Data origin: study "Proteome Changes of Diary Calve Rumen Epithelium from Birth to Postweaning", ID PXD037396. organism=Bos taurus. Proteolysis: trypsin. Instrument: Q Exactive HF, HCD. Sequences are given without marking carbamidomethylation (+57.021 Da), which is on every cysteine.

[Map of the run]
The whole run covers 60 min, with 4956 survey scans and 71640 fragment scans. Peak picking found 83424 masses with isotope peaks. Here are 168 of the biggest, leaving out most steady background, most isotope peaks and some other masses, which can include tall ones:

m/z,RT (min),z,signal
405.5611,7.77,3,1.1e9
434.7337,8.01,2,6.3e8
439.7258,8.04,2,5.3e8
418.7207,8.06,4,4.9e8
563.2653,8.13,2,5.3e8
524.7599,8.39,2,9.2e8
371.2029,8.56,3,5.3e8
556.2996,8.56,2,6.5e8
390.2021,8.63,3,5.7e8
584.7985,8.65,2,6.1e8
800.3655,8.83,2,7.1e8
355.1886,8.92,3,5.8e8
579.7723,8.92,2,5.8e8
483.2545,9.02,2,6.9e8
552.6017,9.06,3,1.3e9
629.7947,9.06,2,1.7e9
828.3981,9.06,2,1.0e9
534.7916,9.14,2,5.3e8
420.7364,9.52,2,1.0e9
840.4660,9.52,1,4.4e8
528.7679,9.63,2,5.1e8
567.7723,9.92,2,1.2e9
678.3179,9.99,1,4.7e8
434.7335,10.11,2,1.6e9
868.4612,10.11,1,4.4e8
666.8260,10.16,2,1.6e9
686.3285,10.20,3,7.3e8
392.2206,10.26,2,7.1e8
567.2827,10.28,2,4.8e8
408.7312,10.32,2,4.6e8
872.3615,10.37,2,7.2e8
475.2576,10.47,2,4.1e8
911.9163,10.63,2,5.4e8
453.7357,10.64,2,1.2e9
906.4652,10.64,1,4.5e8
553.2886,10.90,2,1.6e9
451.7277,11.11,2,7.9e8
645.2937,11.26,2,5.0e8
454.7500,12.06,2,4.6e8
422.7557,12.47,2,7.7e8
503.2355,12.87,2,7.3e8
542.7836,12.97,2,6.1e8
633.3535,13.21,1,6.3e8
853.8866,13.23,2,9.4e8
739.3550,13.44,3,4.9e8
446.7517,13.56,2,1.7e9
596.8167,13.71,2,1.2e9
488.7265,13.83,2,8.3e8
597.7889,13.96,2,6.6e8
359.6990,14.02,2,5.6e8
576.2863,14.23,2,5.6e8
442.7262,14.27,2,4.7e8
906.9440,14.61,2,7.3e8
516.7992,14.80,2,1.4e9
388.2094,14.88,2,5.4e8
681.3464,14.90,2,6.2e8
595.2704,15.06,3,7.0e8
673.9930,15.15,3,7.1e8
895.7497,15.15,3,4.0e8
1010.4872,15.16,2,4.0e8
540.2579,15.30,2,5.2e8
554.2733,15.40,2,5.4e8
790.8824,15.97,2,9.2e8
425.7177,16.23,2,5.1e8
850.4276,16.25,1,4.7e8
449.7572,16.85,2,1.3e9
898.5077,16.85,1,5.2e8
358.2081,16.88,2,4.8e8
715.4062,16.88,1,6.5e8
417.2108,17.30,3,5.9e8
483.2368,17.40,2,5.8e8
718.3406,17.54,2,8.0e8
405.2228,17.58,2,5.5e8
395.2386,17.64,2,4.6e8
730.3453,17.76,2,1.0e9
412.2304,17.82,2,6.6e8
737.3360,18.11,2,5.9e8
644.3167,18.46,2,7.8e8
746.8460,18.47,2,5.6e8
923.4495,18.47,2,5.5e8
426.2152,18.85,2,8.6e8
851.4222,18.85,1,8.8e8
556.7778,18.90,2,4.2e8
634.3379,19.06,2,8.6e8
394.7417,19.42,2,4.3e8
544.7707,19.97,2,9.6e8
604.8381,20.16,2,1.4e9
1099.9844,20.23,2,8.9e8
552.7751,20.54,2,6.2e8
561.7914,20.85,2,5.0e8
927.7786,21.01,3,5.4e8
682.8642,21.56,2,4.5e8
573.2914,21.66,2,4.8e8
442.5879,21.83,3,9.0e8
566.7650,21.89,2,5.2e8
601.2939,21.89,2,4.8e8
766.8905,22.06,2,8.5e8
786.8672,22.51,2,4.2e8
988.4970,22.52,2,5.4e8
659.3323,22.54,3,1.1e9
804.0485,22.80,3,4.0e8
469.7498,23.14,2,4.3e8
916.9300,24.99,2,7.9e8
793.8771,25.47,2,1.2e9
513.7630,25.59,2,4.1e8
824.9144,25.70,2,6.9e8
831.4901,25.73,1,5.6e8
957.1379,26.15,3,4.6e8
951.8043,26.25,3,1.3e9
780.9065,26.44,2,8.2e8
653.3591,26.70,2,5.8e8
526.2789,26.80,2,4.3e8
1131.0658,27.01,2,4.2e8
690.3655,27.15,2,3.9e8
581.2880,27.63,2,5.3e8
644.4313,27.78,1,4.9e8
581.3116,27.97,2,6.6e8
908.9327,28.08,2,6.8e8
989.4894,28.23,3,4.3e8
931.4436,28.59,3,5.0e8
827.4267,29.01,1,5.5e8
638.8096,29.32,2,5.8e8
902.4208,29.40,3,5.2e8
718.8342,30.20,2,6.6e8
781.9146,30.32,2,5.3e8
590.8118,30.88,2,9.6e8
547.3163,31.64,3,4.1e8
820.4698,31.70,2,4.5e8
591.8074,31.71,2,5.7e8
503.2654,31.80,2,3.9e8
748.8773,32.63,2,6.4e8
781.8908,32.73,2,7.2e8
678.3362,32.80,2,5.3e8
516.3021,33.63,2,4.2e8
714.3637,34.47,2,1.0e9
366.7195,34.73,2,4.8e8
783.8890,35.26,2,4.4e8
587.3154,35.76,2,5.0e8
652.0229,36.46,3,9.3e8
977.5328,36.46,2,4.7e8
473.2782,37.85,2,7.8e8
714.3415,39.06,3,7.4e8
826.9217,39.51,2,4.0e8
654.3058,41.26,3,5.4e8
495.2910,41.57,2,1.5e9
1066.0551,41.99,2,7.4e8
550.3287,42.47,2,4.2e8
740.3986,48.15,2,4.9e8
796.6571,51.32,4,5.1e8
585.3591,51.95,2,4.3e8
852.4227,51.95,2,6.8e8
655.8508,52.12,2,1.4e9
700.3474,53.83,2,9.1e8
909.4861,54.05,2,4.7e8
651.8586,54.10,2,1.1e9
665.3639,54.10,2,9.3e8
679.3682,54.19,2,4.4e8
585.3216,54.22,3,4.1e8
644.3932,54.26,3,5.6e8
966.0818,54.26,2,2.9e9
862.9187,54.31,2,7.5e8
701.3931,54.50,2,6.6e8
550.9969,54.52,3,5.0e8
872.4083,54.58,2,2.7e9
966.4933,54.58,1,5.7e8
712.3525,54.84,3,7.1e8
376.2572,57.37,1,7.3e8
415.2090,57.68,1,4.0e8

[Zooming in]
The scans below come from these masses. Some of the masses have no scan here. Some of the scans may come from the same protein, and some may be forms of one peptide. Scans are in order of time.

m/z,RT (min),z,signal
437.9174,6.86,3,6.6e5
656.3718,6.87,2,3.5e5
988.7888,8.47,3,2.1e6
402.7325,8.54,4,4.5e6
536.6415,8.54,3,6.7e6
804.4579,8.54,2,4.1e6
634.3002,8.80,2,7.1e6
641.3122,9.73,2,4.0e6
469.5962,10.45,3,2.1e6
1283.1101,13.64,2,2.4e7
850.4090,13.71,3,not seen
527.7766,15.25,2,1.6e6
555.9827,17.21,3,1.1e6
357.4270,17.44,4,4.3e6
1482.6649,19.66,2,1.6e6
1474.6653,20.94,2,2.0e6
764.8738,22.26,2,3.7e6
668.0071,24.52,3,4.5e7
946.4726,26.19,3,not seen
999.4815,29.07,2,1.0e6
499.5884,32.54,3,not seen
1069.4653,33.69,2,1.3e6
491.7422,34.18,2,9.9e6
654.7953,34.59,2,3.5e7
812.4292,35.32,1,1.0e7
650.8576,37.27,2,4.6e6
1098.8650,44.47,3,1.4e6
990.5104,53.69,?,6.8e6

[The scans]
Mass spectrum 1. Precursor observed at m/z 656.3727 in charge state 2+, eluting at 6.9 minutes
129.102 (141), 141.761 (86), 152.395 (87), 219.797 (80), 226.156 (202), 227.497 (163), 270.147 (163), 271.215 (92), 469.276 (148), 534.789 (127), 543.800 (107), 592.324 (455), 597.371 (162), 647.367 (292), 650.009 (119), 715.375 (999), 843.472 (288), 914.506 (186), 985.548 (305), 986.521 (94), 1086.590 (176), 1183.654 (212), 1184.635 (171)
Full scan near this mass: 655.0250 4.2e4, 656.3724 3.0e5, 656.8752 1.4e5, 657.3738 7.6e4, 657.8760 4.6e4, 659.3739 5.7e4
Fragment ions:
ion	m/z
y7	715.375
y8	843.472
y9	914.506
y10	985.548
y11	1086.590
y11++	543.800
y12	1183.654
y12++	592.324
b2	226.156
b5	469.276
b6	597.371
y11-H2O++	534.789
prec-H2O++	647.367
PTA internal	270.147
Interpretation: KPTAAKPTSSAPR (99%)

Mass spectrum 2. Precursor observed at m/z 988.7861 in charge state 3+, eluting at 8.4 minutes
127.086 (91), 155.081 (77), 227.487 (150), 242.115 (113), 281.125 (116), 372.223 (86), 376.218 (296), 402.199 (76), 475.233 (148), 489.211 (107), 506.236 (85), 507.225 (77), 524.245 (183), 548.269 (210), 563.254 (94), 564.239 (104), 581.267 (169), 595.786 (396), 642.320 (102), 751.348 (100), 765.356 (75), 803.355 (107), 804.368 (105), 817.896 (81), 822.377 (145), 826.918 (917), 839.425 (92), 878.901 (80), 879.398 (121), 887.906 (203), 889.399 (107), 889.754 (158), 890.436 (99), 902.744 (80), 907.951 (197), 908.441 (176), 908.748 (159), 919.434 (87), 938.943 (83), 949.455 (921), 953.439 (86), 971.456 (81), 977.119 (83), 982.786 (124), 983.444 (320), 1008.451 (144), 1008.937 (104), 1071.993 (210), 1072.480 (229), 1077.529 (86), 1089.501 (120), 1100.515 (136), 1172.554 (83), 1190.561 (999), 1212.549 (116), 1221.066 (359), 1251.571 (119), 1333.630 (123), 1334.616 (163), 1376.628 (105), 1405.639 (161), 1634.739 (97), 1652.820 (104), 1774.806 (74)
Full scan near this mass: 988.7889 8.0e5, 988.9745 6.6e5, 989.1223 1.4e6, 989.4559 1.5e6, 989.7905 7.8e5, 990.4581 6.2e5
Fragment ions:
ion	m/z
y4	376.218
y6	548.269
y12++	563.254
y23++	1071.993
y24++	1100.515
y27++	1221.066
y29++	1333.630
y31++	1405.639
b2	155.081
b3	242.115
b6	524.245
b7	581.267
b9	765.356
b10	822.377
b11	919.434
y19-NH3++	889.399
y27-NH3++	1212.549
b4-H2O	281.125
b6-H2O	506.236
b6-NH3	507.225
b7-NH3	564.239
b10-H2O	804.368
a2	127.086
prec-H2O+++	982.786
KGDT internal	402.199
Interpretation: GPSGPQGPSGPPGPKGNSGEPGAPGS[+79.9663]KGDTGAK (50%); GPSGPQGPSGPPGPKGNS[+79.9663]GEPGAPGSKGDTGAK (20%)
The peaks do not settle the modification site.

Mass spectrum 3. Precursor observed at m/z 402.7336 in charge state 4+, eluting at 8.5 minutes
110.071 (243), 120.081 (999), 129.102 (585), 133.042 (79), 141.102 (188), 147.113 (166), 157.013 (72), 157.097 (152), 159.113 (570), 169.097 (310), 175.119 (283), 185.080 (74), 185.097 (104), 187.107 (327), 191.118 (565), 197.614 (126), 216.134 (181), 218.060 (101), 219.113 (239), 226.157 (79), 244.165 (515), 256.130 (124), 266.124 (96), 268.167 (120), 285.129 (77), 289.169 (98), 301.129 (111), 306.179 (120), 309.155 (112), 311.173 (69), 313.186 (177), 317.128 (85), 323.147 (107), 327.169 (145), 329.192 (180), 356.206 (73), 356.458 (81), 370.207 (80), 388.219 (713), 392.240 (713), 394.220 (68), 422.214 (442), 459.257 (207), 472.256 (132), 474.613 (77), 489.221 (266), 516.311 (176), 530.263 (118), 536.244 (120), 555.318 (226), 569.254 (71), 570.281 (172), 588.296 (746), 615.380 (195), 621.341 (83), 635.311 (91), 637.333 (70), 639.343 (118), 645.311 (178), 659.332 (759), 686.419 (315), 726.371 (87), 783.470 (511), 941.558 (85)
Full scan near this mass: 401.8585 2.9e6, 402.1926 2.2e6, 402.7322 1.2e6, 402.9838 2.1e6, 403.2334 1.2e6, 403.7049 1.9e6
Fragment ions:
ion	m/z
y1	147.113
y4	388.219
y5	516.311
y6	615.380
y7	686.419
y8	783.470
y8++	392.240
y12++	555.318
y15+++	474.613
y15++++	356.206
b2	187.107
y1-H2O	129.102
y2-H2O	216.134
y4-H2O	370.207
b2-H2O	169.097
a2	159.113
PAS internal	256.130
PAV internal	268.167
PSK internal	313.186
PASA internal	327.169
y15++++ M+1	356.458
Interpretation: VSPSKPASAPAVKPGSK (99%)

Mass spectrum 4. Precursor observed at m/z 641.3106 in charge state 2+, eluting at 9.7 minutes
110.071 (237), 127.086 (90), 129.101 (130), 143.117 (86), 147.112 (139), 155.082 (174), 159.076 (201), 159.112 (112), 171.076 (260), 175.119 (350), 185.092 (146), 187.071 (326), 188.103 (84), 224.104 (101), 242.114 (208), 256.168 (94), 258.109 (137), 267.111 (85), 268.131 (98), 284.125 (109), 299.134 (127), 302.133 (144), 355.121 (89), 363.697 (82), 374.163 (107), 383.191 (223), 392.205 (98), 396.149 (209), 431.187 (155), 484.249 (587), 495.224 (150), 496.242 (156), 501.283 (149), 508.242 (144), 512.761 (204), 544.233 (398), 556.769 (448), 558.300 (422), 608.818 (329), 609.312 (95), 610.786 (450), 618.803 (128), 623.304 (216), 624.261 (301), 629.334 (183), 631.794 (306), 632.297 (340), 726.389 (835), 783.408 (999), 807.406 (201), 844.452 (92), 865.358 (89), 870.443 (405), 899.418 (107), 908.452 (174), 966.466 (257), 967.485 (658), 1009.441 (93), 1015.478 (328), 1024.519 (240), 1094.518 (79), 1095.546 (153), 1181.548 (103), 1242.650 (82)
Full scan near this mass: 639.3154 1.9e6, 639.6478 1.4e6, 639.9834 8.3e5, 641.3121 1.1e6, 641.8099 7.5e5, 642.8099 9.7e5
Fragment ions:
ion	m/z
y1	175.119
y5	501.283
y6	558.300
y7	629.334
y8	726.389
y8++	363.697
y9	783.408
y9++	392.205
y10	870.443
y11	967.485
y11++	484.249
y12	1024.519
y12++	512.761
y13	1095.546
b2	187.071
b3	258.109
a2	159.076
prec-H2O++	632.297
GP-CO internal	127.086
GP internal	155.082
PS internal	185.092
GPS-H2O internal	224.104
GPS internal	242.114
GPSG internal	299.134
Interpretation: GEAGPSGPAGPTGAR (99%)

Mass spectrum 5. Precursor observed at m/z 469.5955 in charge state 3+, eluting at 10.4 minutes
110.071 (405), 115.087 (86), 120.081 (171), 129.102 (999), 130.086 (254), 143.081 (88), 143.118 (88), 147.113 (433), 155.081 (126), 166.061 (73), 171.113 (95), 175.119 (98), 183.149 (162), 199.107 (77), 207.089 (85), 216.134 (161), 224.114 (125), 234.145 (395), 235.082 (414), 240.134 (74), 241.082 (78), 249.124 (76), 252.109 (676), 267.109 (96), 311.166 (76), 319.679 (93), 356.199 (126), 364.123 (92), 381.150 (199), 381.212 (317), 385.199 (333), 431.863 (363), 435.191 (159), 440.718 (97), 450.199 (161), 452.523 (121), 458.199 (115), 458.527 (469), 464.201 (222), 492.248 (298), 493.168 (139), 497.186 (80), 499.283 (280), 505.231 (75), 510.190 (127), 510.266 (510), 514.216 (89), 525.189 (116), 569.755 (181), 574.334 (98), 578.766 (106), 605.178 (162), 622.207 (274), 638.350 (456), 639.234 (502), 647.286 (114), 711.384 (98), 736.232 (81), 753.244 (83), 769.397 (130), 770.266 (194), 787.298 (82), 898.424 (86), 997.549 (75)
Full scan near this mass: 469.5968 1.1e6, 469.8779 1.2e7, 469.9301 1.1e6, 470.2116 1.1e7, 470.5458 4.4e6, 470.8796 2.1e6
Fragment ions:
ion	m/z
y1	147.113
y5	499.283
y10	997.549
b2	143.081
y1-H2O	129.102
y1-NH3	130.086
a2	115.087
Interpretation: AAGPIGNAQKPPTGK (90%)
Probably co-isolated: NHEEEMKEFSK (3+), giving y2 234.145, b2 252.109, b3 381.150, y3 381.212, y5 638.350, b5 639.234

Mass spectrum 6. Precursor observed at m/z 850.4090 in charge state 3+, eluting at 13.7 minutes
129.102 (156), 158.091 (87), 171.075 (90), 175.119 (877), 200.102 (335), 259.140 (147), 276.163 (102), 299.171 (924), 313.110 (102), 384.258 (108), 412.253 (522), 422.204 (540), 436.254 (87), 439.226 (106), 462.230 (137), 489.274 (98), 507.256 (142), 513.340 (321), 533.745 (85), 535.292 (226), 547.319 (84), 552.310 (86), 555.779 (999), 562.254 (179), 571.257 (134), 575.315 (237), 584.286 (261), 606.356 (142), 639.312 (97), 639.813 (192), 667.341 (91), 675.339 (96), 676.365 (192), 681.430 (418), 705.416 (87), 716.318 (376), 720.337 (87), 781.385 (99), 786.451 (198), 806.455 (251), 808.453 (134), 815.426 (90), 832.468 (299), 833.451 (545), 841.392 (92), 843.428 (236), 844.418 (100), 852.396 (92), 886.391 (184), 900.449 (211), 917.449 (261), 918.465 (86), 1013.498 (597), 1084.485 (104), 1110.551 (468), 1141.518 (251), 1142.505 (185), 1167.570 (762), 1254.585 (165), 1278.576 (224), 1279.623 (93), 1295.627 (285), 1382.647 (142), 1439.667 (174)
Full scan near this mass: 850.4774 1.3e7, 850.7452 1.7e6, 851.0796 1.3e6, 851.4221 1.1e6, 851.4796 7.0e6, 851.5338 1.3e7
Fragment ions:
ion	m/z
y1	175.119
y4	489.274
y6	675.339
y8	843.428
y9	900.449
y10	1013.498
y10++	507.256
y11	1110.551
y11++	555.779
y12	1167.570
y12++	584.286
y13	1295.627
y19++	917.449
b8	716.318
b10	886.391
b12	1084.485
b13	1141.518
b13++	571.257
b14	1254.585
b15	1382.647
b16	1439.667
b16++	720.337
y1-NH3	158.091
y13-H2O++	639.312
b4-H2O	313.110
b12-H2O++	533.745
b13-H2O++	562.254
P[+15.9949]G internal	171.075
GIQ internal	299.171
Interpretation: GDTGAKGEP[+15.9949]GPTGIQGPP[+15.9949]GPAGEEGKR (70%)

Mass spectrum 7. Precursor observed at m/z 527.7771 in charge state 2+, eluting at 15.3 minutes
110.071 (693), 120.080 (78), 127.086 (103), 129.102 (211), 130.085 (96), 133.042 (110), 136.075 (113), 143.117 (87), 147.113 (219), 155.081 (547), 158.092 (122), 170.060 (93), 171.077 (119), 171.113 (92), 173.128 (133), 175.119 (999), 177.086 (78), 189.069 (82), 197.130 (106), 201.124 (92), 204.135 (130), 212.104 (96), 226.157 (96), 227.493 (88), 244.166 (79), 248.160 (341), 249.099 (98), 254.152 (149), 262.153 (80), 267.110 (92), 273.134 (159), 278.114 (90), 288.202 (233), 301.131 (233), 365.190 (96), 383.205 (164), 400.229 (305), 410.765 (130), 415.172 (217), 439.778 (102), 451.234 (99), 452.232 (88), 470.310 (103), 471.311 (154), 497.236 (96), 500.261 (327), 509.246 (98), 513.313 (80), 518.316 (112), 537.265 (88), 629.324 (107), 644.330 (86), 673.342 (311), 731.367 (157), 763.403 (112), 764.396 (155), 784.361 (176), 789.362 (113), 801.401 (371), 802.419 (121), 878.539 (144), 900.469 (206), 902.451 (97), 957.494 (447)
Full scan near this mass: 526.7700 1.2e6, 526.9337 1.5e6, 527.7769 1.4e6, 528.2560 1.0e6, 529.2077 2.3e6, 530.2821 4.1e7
Fragment ions:
ion	m/z
y1	175.119
y3	400.229
y4	513.313
y5	673.342
y6	801.401
y7	900.469
y8	957.494
b2	155.081
b3	254.152
y1-NH3	158.092
y3-NH3	383.205
a2	127.086
a3	226.157
imm. C(cam)	133.042
Interpretation: PGVQCIPQR (99%)

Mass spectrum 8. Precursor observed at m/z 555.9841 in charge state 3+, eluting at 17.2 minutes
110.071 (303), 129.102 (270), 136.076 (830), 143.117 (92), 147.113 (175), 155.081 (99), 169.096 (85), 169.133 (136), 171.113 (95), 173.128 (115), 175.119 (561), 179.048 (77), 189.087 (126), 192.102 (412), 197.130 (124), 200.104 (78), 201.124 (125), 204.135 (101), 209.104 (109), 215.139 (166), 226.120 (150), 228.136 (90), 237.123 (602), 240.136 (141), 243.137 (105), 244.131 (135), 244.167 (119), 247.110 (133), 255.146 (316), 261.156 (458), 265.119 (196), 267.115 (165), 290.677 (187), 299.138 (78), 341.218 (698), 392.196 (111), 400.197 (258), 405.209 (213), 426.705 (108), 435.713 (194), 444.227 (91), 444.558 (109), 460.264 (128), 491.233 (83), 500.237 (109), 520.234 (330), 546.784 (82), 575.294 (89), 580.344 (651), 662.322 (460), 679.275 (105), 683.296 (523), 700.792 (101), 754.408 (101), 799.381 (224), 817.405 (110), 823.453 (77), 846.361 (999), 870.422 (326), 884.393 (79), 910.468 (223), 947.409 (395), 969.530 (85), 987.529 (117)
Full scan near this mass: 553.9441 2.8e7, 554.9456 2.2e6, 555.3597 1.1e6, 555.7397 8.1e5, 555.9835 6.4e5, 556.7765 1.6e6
Fragment ions:
ion	m/z
y1	147.113
y2	244.167
y3	341.218
y3++	171.113
y6	580.344
y6++	290.677
b2++	129.102
b10	987.529
b10-H2O	969.530
Interpretation: KKPMSLASGSVPAAPPK (85%)

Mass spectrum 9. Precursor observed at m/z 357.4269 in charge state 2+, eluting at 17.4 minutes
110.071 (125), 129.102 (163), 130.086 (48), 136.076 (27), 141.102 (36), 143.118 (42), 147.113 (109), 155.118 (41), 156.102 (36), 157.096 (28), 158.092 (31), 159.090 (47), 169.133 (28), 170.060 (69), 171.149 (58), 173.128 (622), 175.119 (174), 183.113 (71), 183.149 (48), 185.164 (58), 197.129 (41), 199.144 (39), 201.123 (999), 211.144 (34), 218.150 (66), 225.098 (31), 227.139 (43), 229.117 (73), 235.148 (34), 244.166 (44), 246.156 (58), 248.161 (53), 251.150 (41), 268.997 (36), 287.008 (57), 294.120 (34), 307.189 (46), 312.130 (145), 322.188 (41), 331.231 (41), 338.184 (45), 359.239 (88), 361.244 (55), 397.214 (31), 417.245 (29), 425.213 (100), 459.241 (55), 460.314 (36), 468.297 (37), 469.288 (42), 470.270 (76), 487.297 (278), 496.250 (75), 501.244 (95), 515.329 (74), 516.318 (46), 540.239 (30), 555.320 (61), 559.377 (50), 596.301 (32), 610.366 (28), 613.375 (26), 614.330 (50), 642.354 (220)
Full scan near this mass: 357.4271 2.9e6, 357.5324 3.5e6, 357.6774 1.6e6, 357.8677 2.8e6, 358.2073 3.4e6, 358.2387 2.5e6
Fragment ions: -
Interpretation: no confident match

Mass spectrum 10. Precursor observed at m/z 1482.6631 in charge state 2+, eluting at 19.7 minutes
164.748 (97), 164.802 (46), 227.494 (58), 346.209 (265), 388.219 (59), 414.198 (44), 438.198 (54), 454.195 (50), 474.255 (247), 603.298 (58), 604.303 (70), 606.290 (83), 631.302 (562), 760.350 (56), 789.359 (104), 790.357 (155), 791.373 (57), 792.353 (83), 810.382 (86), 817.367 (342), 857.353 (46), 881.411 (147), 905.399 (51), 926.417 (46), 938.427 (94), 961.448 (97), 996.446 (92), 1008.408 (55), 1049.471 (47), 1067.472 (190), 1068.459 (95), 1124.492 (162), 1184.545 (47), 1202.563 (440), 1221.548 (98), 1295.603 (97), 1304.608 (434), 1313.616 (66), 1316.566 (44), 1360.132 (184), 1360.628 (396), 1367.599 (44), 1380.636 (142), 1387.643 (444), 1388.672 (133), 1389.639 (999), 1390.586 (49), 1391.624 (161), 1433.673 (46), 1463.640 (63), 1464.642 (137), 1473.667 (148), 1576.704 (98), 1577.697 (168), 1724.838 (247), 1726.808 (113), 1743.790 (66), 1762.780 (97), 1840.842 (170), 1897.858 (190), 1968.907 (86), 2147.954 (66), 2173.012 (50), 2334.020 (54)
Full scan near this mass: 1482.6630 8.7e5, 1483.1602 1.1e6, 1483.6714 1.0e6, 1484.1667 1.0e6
Fragment ions:
ion	m/z
y4	346.209
y7	631.302
y8	760.350
y9	817.367
y20	1840.842
y21	1897.858
y22	1968.907
y24	2173.012
y29++	1304.608
y31++	1389.639
b5	454.195
b9	792.353
b11	996.446
b12	1067.472
b13	1124.492
b24	2147.954
b26	2334.020
y29-H2O++	1295.603
y31-H2O++	1380.636
b12-H2O	1049.471
prec-H2O++	1473.667
P[+15.9949]GPP[+15.9949]G internal	438.198
Interpretation: GEP[+15.9949]GPP[+15.9949]GPAGFAGP[+15.9949]P[+15.9949]GADGQP[+15.9949]GAKGEP[+15.9949]GDAGAK (35%)

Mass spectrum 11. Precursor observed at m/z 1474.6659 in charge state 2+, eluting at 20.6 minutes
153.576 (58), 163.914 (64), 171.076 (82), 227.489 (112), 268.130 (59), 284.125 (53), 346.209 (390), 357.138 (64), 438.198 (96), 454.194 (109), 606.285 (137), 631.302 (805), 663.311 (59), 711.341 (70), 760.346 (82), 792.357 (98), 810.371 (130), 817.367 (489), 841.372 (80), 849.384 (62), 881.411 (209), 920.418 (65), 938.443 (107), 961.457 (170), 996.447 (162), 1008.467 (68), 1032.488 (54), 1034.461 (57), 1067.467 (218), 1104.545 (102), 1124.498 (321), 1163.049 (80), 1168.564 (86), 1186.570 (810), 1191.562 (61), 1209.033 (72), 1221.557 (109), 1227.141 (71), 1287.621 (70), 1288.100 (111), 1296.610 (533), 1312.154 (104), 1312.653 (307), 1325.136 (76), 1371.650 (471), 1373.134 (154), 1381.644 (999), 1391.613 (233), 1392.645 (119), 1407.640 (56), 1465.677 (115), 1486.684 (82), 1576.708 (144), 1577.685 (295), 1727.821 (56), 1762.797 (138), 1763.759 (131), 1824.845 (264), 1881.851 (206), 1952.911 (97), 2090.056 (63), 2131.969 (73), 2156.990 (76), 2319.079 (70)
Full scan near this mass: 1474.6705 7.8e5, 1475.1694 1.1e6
Fragment ions:
ion	m/z
y4	346.209
y7	631.302
y8	760.346
y9	817.367
y13	1186.570
y15	1371.650
y16	1486.684
y20	1824.845
y21	1881.851
y22	1952.911
y24	2156.990
y26++	1163.049
y27++	1191.562
y29++	1296.610
y30++	1325.136
y31++	1381.644
b4	357.138
b5	454.194
b9	792.357
b10	849.384
b11	996.447
b12	1067.467
b13	1124.498
b14	1221.557
b16	1391.613
b18	1577.685
b20	1762.797
b24	2131.969
y13-H2O	1168.564
y29-H2O++	1287.621
y29-NH3++	1288.100
y31-NH3++	1373.134
prec-H2O++	1465.677
P[+15.9949]G internal	171.076
P[+15.9949]GP internal	268.130
P[+15.9949]GPP[+15.9949]G internal	438.198
Interpretation: GEP[+15.9949]GPP[+15.9949]GPAGFAGPP[+15.9949]GADGQP[+15.9949]GAKGEP[+15.9949]GDAGAK (65%)

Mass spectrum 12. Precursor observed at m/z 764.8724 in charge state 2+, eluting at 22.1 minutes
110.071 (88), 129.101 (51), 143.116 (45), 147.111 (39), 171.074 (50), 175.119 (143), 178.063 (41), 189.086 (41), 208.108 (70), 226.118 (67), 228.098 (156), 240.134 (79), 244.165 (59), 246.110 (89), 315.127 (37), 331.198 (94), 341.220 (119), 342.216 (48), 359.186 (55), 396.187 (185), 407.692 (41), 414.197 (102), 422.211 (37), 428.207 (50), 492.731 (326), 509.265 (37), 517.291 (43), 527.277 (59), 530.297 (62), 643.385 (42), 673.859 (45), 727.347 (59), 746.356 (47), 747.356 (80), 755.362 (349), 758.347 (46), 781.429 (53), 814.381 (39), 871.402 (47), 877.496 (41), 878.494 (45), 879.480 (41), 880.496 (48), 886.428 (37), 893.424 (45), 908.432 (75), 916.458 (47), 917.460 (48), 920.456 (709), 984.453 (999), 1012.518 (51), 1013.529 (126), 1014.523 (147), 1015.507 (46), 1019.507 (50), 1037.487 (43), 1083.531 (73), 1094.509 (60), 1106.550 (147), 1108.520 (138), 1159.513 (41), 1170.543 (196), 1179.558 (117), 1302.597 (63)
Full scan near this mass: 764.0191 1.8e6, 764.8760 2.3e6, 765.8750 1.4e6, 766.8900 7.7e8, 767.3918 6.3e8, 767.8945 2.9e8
Fragment ions:
ion	m/z
y1	175.119
y8	814.381
y8++	407.692
y9	871.402
y10	984.453
y10++	492.731
y11	1083.531
y12	1170.543
b2	189.086
b3	246.110
b4	359.186
y10-CH4SO	920.456
y12-CH4SO	1106.550
b2-H2O	171.074
b3-H2O	228.098
b5-H2O	428.207
b6-H2O	527.277
a4	331.198
Interpretation: STGISVP[+15.9949]GPM[+15.9949]GPSGPR (45%); STGISVP[+15.9949]GP[+15.9949]MGPSGPR (10%); STGISVP[+15.9949]GPMGPSGP[+15.9949]R (10%); STGISVP[+15.9949]GPMGP[+15.9949]SGPR (10%)
The peaks do not settle the modification site.

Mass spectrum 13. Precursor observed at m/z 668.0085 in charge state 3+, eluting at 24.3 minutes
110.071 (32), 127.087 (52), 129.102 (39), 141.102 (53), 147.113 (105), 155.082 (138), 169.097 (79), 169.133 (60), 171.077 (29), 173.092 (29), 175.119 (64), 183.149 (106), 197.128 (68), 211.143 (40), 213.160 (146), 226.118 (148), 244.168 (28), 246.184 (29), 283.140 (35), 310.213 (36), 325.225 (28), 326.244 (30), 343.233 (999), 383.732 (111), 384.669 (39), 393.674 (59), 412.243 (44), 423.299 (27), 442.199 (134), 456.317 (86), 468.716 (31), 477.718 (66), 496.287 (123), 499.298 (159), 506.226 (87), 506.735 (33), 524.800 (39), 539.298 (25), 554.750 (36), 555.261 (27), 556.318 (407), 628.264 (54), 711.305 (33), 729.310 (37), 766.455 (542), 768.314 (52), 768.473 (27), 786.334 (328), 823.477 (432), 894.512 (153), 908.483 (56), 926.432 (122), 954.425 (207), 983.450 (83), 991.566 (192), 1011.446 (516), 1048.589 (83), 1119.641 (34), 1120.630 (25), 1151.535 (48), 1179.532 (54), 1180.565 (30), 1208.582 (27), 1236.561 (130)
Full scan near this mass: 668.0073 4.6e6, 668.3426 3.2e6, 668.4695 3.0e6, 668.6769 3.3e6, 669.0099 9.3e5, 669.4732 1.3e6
Fragment ions:
ion	m/z
y1	175.119
y5	499.298
y6	556.318
y8	766.455
y8++	383.732
y9	823.477
y9++	412.243
y10	894.512
y11	991.566
y11++	496.287
y12	1048.589
y12++	524.800
y13	1119.641
b2	171.077
b4	442.199
b6	628.264
b7	729.310
b8	786.334
b8++	393.674
b10	954.425
b10++	477.718
b11	1011.446
b11++	506.226
b12++	554.750
b13	1179.532
b14	1236.561
y6-NH3	539.298
b7-H2O	711.305
b8-H2O	768.314
b8-H2O++	384.669
b10-H2O++	468.716
a10	926.432
a11	983.450
a13	1151.535
GP-CO internal	127.087
PA-CO internal	141.102
GP internal	155.082
PA internal	169.097
PV-CO internal	169.133
PI-CO internal	183.149
PV internal	197.128
PI internal	211.143
GPA internal	226.118
GPAG internal	283.140
Interpretation: [+26.0157]-SGDRGETGPAGPAGPIGPVGAR (65%)

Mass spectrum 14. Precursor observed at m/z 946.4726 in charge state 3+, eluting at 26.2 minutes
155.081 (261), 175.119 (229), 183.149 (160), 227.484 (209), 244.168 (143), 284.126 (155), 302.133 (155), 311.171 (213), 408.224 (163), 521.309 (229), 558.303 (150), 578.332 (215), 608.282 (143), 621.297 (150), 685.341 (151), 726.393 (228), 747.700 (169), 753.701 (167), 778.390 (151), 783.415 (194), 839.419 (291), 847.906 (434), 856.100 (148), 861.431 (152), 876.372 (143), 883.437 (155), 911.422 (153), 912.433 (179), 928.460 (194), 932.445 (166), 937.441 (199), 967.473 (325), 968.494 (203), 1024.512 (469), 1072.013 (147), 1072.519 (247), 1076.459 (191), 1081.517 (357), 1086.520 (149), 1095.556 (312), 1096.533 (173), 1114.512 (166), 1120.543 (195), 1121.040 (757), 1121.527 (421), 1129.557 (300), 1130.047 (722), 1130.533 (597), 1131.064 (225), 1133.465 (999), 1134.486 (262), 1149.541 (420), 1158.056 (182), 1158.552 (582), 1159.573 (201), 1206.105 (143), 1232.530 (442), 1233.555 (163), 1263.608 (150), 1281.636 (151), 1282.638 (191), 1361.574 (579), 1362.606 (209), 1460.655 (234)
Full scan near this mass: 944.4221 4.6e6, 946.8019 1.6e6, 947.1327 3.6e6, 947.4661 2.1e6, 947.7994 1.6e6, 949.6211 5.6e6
Fragment ions:
ion	m/z
y1	175.119
y6	558.303
y8	726.393
y9	783.415
y12	1024.512
y13	1095.556
y15	1281.636
y19++	847.906
y20++	883.437
y26++	1121.527
y30+++	856.100
y15-H2O	1263.608
b4-H2O	311.171
b5-H2O	408.224
b6-H2O	521.309
b7-H2O	578.332
b26-NH3++	1096.533
a3	244.168
y15 M+1	1282.638
Interpretation: GLTGPIGPPGPAGAP[+15.9949]GDKGEAGPSGPAGPTGAR (35%)

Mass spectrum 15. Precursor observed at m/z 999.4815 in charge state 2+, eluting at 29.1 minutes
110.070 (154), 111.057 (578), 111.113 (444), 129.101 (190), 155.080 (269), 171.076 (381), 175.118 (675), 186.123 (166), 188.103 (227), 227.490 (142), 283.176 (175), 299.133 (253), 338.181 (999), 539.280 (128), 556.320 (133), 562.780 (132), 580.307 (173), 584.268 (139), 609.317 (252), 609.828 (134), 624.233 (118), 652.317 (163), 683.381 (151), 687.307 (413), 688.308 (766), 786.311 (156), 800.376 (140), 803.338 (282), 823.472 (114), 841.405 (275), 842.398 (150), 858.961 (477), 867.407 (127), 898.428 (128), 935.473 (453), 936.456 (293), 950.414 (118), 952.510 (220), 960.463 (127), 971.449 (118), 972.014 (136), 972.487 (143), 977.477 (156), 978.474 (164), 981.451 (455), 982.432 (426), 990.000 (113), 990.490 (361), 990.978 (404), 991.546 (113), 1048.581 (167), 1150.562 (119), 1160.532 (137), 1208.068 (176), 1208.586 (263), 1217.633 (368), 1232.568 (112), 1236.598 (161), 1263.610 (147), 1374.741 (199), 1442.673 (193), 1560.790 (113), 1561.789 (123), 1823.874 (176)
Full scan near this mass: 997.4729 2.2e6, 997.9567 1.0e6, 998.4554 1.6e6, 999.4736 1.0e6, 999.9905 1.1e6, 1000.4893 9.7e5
Fragment ions:
ion	m/z
y1	175.118
y6	556.320
y9	823.472
y12	1048.581
y16	1374.741
y18	1560.790
y19++	858.961
b6	624.233
b16	1442.673
b21	1823.874
prec-H2O++	990.490
prec-NH3++	990.978
y18 M+1	1561.789
Interpretation: SGDRGETGPAGPAGPIGPVGAR with a sodium ion in place of a proton (+21.982 Da); the site is not settled (40%)

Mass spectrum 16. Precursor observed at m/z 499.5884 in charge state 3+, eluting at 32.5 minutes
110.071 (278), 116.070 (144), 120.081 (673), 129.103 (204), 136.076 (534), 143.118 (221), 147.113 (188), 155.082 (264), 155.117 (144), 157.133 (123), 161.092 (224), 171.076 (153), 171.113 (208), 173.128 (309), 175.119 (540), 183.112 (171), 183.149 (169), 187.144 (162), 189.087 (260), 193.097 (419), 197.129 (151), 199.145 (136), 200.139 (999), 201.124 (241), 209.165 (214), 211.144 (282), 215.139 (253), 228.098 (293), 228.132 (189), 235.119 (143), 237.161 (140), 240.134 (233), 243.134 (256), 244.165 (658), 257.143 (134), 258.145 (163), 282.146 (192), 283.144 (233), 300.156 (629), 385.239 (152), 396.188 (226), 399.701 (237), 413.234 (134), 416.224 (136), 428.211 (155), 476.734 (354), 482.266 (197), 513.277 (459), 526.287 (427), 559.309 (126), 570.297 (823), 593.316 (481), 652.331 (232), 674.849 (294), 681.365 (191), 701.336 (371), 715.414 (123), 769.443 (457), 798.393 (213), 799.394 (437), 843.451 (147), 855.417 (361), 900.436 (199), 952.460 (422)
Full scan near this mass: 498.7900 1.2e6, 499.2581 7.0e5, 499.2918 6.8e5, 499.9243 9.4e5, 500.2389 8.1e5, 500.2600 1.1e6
Fragment ions:
ion	m/z
y1	175.119
y4	416.224
y5	513.277
y5++	257.143
y6	570.297
y7	701.336
y8	798.393
y8++	399.701
y9	855.417
y9++	428.211
y10	952.460
y10++	476.734
b2	189.087
b2-H2O	171.076
b3-H2O	228.098
b8-H2O	681.365
a2	161.092
GIS-H2O internal	240.134
GIS internal	258.145
Interpretation: STGISVPGPMGPSGPR (99%)

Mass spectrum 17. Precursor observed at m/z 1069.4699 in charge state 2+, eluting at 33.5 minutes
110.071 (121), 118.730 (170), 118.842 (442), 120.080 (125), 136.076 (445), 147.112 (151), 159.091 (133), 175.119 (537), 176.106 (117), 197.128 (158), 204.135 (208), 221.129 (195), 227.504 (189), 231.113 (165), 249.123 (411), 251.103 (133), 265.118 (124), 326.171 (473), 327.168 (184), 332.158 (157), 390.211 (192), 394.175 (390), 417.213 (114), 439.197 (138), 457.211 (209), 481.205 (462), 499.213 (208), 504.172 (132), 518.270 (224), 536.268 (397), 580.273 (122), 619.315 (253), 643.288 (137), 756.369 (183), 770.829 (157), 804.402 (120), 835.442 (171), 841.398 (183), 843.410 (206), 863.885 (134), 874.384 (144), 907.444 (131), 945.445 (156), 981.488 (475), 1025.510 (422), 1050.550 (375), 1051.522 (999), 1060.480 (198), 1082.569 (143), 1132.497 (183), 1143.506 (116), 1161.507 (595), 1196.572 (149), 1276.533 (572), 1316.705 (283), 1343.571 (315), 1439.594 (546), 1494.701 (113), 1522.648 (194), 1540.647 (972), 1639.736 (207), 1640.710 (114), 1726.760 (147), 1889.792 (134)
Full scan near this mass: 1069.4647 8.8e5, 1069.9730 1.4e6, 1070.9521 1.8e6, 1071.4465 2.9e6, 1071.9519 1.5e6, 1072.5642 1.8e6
Fragment ions:
ion	m/z
y1	147.112
y2	204.135
y3	390.211
y5	518.270
y6	619.315
y7	756.369
y8	843.410
y11	1161.507
y12	1276.533
y13	1439.594
y14	1540.647
y14++	770.829
y15	1639.736
y16	1726.760
y16++	863.885
y17	1889.792
b2	249.123
b4	499.213
y11-H2O	1143.506
y14-H2O	1522.648
b2-H2O	231.113
b3-H2O	394.175
b4-H2O	481.205
b5-H2O	580.273
a2	221.129
prec-H2O++	1060.480
YS internal	251.103
TY internal	265.118
imm. H	110.071
imm. F	120.080
imm. Y	136.076
imm. W	159.091
Interpretation: FTYSVTYDGCTSHTGAWGK (99%)

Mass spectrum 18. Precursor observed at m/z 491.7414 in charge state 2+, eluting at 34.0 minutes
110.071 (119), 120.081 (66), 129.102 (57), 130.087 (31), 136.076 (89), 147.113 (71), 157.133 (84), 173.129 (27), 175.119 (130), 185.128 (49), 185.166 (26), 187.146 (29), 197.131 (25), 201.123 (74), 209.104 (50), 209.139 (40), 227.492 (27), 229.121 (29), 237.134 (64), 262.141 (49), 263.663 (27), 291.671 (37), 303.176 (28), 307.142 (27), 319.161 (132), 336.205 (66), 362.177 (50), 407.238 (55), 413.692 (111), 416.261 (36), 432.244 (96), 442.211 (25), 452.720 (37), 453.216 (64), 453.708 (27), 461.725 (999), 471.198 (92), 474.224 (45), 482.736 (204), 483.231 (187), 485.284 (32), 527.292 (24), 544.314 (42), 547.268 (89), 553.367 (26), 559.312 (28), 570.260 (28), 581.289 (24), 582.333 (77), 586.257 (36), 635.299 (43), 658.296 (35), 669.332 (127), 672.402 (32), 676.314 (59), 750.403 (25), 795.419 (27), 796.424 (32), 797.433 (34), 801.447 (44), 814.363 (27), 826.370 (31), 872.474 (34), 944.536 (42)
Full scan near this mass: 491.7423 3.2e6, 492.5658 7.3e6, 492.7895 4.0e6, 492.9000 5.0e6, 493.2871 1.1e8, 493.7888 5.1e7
Fragment ions:
ion	m/z
y1	147.113
y2	307.142
y8++	442.211
b2	197.131
y1-H2O	129.102
y1-NH3	130.087
prec-H2O++	482.736
prec-NH3++	483.231
imm. H	110.071
Interpretation: VPDVHGACK (35%)

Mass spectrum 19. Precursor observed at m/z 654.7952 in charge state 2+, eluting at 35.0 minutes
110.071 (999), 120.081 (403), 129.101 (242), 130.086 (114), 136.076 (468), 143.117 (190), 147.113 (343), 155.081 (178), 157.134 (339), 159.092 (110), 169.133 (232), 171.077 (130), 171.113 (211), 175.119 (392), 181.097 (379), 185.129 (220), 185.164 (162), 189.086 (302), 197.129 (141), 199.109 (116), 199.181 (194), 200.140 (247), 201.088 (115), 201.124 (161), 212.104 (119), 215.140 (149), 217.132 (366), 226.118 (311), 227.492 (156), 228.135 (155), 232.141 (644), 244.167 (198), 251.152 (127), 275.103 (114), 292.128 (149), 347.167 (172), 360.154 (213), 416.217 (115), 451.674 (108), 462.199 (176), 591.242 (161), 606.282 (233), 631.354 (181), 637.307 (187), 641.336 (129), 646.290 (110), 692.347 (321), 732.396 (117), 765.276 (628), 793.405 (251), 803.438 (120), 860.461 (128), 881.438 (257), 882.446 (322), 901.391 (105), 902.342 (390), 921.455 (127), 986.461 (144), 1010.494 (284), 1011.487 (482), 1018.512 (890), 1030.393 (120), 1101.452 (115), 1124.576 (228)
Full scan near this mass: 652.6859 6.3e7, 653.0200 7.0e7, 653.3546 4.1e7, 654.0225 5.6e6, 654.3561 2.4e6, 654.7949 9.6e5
Fragment ions: -
Interpretation: unknown

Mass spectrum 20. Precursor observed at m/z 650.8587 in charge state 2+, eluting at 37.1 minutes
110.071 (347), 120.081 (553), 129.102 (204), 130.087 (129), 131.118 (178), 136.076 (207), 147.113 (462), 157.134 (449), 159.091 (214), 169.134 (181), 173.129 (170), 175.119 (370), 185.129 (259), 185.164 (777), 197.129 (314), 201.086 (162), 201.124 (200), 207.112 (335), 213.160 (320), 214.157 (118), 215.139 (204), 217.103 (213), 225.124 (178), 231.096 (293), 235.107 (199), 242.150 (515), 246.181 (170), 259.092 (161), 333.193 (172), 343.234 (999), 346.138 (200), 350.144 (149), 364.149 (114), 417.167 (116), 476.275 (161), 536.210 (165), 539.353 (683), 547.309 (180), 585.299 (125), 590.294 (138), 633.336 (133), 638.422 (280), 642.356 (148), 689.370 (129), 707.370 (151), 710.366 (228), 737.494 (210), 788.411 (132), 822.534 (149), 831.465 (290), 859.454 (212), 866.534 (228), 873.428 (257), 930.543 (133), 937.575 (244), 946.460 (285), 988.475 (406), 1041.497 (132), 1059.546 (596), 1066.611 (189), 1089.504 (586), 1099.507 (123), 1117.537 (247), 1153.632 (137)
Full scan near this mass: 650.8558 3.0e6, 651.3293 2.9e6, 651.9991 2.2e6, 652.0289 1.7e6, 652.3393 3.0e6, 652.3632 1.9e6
Fragment ions:
ion	m/z
y1	147.113
y2	246.181
y3	343.234
y5	539.353
y6	638.422
y7	737.494
y8	866.534
y9	937.575
y10	1066.611
b2	235.107
b3	364.149
y1-H2O	129.102
y1-NH3	130.087
b3-H2O	346.138
a2	207.112
imm. F	120.081
Interpretation: FSEAEVVPVPVK (99%)

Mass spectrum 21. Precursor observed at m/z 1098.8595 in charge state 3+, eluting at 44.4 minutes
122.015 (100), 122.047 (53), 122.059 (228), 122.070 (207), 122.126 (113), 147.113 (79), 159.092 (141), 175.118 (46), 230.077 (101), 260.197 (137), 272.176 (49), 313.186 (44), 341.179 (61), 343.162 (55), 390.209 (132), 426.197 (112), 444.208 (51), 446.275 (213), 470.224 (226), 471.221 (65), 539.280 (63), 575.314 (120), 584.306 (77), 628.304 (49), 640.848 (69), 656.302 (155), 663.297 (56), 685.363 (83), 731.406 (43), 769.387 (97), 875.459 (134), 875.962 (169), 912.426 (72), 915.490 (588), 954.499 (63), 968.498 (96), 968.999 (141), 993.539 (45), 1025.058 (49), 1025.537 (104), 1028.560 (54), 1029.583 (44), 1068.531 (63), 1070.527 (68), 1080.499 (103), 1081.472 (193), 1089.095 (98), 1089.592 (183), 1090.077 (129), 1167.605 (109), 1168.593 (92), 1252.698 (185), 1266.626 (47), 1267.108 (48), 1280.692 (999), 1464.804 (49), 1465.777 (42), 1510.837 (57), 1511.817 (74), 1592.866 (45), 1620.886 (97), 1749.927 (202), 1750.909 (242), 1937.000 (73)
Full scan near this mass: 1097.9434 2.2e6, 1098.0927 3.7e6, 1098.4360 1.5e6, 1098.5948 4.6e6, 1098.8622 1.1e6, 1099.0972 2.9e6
Fragment ions:
ion	m/z
y1	147.113
y2	260.197
y23++	1266.626
b6	663.297
Interpretation: FSEAEVVPVPVKDMETAQTQEATSEDSQLK via the M+1 peak (20%); TWFQRNTGEM[+15.9949]SSNSTSLALVRSSSSTQSTK (15%); FSEAEVVPVPVKDMETAQ[+0.9840]TQEATSEDSQLK (5%); FSEAEVVPVPVKDMETAQTQ[+0.9840]EATSEDSQLK (5%)

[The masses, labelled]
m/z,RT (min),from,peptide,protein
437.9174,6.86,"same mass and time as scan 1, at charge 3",KPTAAKPTSSAPR,MAP4
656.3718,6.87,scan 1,KPTAAKPTSSAPR,MAP4
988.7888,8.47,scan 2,GPSGPQGPSGPPGPKGNSGEPGAPGS[+79.9663]KGDTGAK (uncertain),"COL1A1, if the peptide is right"
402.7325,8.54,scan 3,VSPSKPASAPAVKPGSK,MAP4
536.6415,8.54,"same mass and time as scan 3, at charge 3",VSPSKPASAPAVKPGSK,MAP4
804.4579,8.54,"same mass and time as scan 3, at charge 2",VSPSKPASAPAVKPGSK,MAP4
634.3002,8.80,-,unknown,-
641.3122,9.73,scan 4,GEAGPSGPAGPTGAR,COL1A1
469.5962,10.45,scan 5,AAGPIGNAQKPPTGK,MAP4
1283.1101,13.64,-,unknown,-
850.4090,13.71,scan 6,GDTGAKGEP[+15.9949]GPTGIQGPP[+15.9949]GPAGEEGKR (uncertain),"COL1A1, if the peptide is right"
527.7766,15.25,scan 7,PGVQCIPQR,HUWE1
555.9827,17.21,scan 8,KKPMSLASGSVPAAPPK,MAP4
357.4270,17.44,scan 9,unknown,-
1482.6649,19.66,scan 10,GEP[+15.9949]GPP[+15.9949]GPAGFAGP[+15.9949]P[+15.9949]GADGQP[+15.9949]GAKGEP[+15.9949]GDAGAK (only a guess),"COL1A1, if the peptide is right"
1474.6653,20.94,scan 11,GEP[+15.9949]GPP[+15.9949]GPAGFAGPP[+15.9949]GADGQP[+15.9949]GAKGEP[+15.9949]GDAGAK (uncertain),"COL1A1, if the peptide is right"
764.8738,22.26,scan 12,STGISVP[+15.9949]GPM[+15.9949]GPSGPR (only a guess),"COL1A1, if the peptide is right"
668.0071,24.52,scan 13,[+26.0157]-SGDRGETGPAGPAGPIGPVGAR (uncertain),"COL1A1, if the peptide is right"
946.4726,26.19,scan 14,GLTGPIGPPGPAGAP[+15.9949]GDKGEAGPSGPAGPTGAR (only a guess),"COL1A1, if the peptide is right"
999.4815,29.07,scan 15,"SGDRGETGPAGPAGPIGPVGAR and a sodium ion in place of a proton (+21.982 Da), position not fixed by the fragments (only a guess)","COL1A1, if the peptide is right"
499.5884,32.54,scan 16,STGISVPGPMGPSGPR,COL1A1
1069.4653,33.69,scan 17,FTYSVTYDGCTSHTGAWGK,COL1A1
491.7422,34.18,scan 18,VPDVHGACK (only a guess),"GLO1, if the peptide is right"
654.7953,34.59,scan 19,unknown,-
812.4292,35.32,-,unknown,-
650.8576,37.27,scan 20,FSEAEVVPVPVK,MAP4
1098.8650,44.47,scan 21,FSEAEVVPVPVKDMETAQTQEATSEDSQLK via the M+1 peak (only a guess),"MAP4, if the peptide is right"
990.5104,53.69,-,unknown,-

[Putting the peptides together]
- Scans 1, 3, 5, 8 and 20: 5 peptides of Microtubule-associated protein 4 (MAP4, P36225). These scans cover residues 528-539, 685-701, 733-749, 853-865 and 923-937 of its 1072 residues. Scan 21 may belong here too.
- Scans 4, 16 and 17: 3 peptides of Collagen alpha-1(I) chain (COL1A1, P02453). These scans cover residues 171-186, 781-795 and 1405-1423 of its 1463 residues. Scans 2, 6, 10, 11, 12, 13, 14 and 15 may belong here too.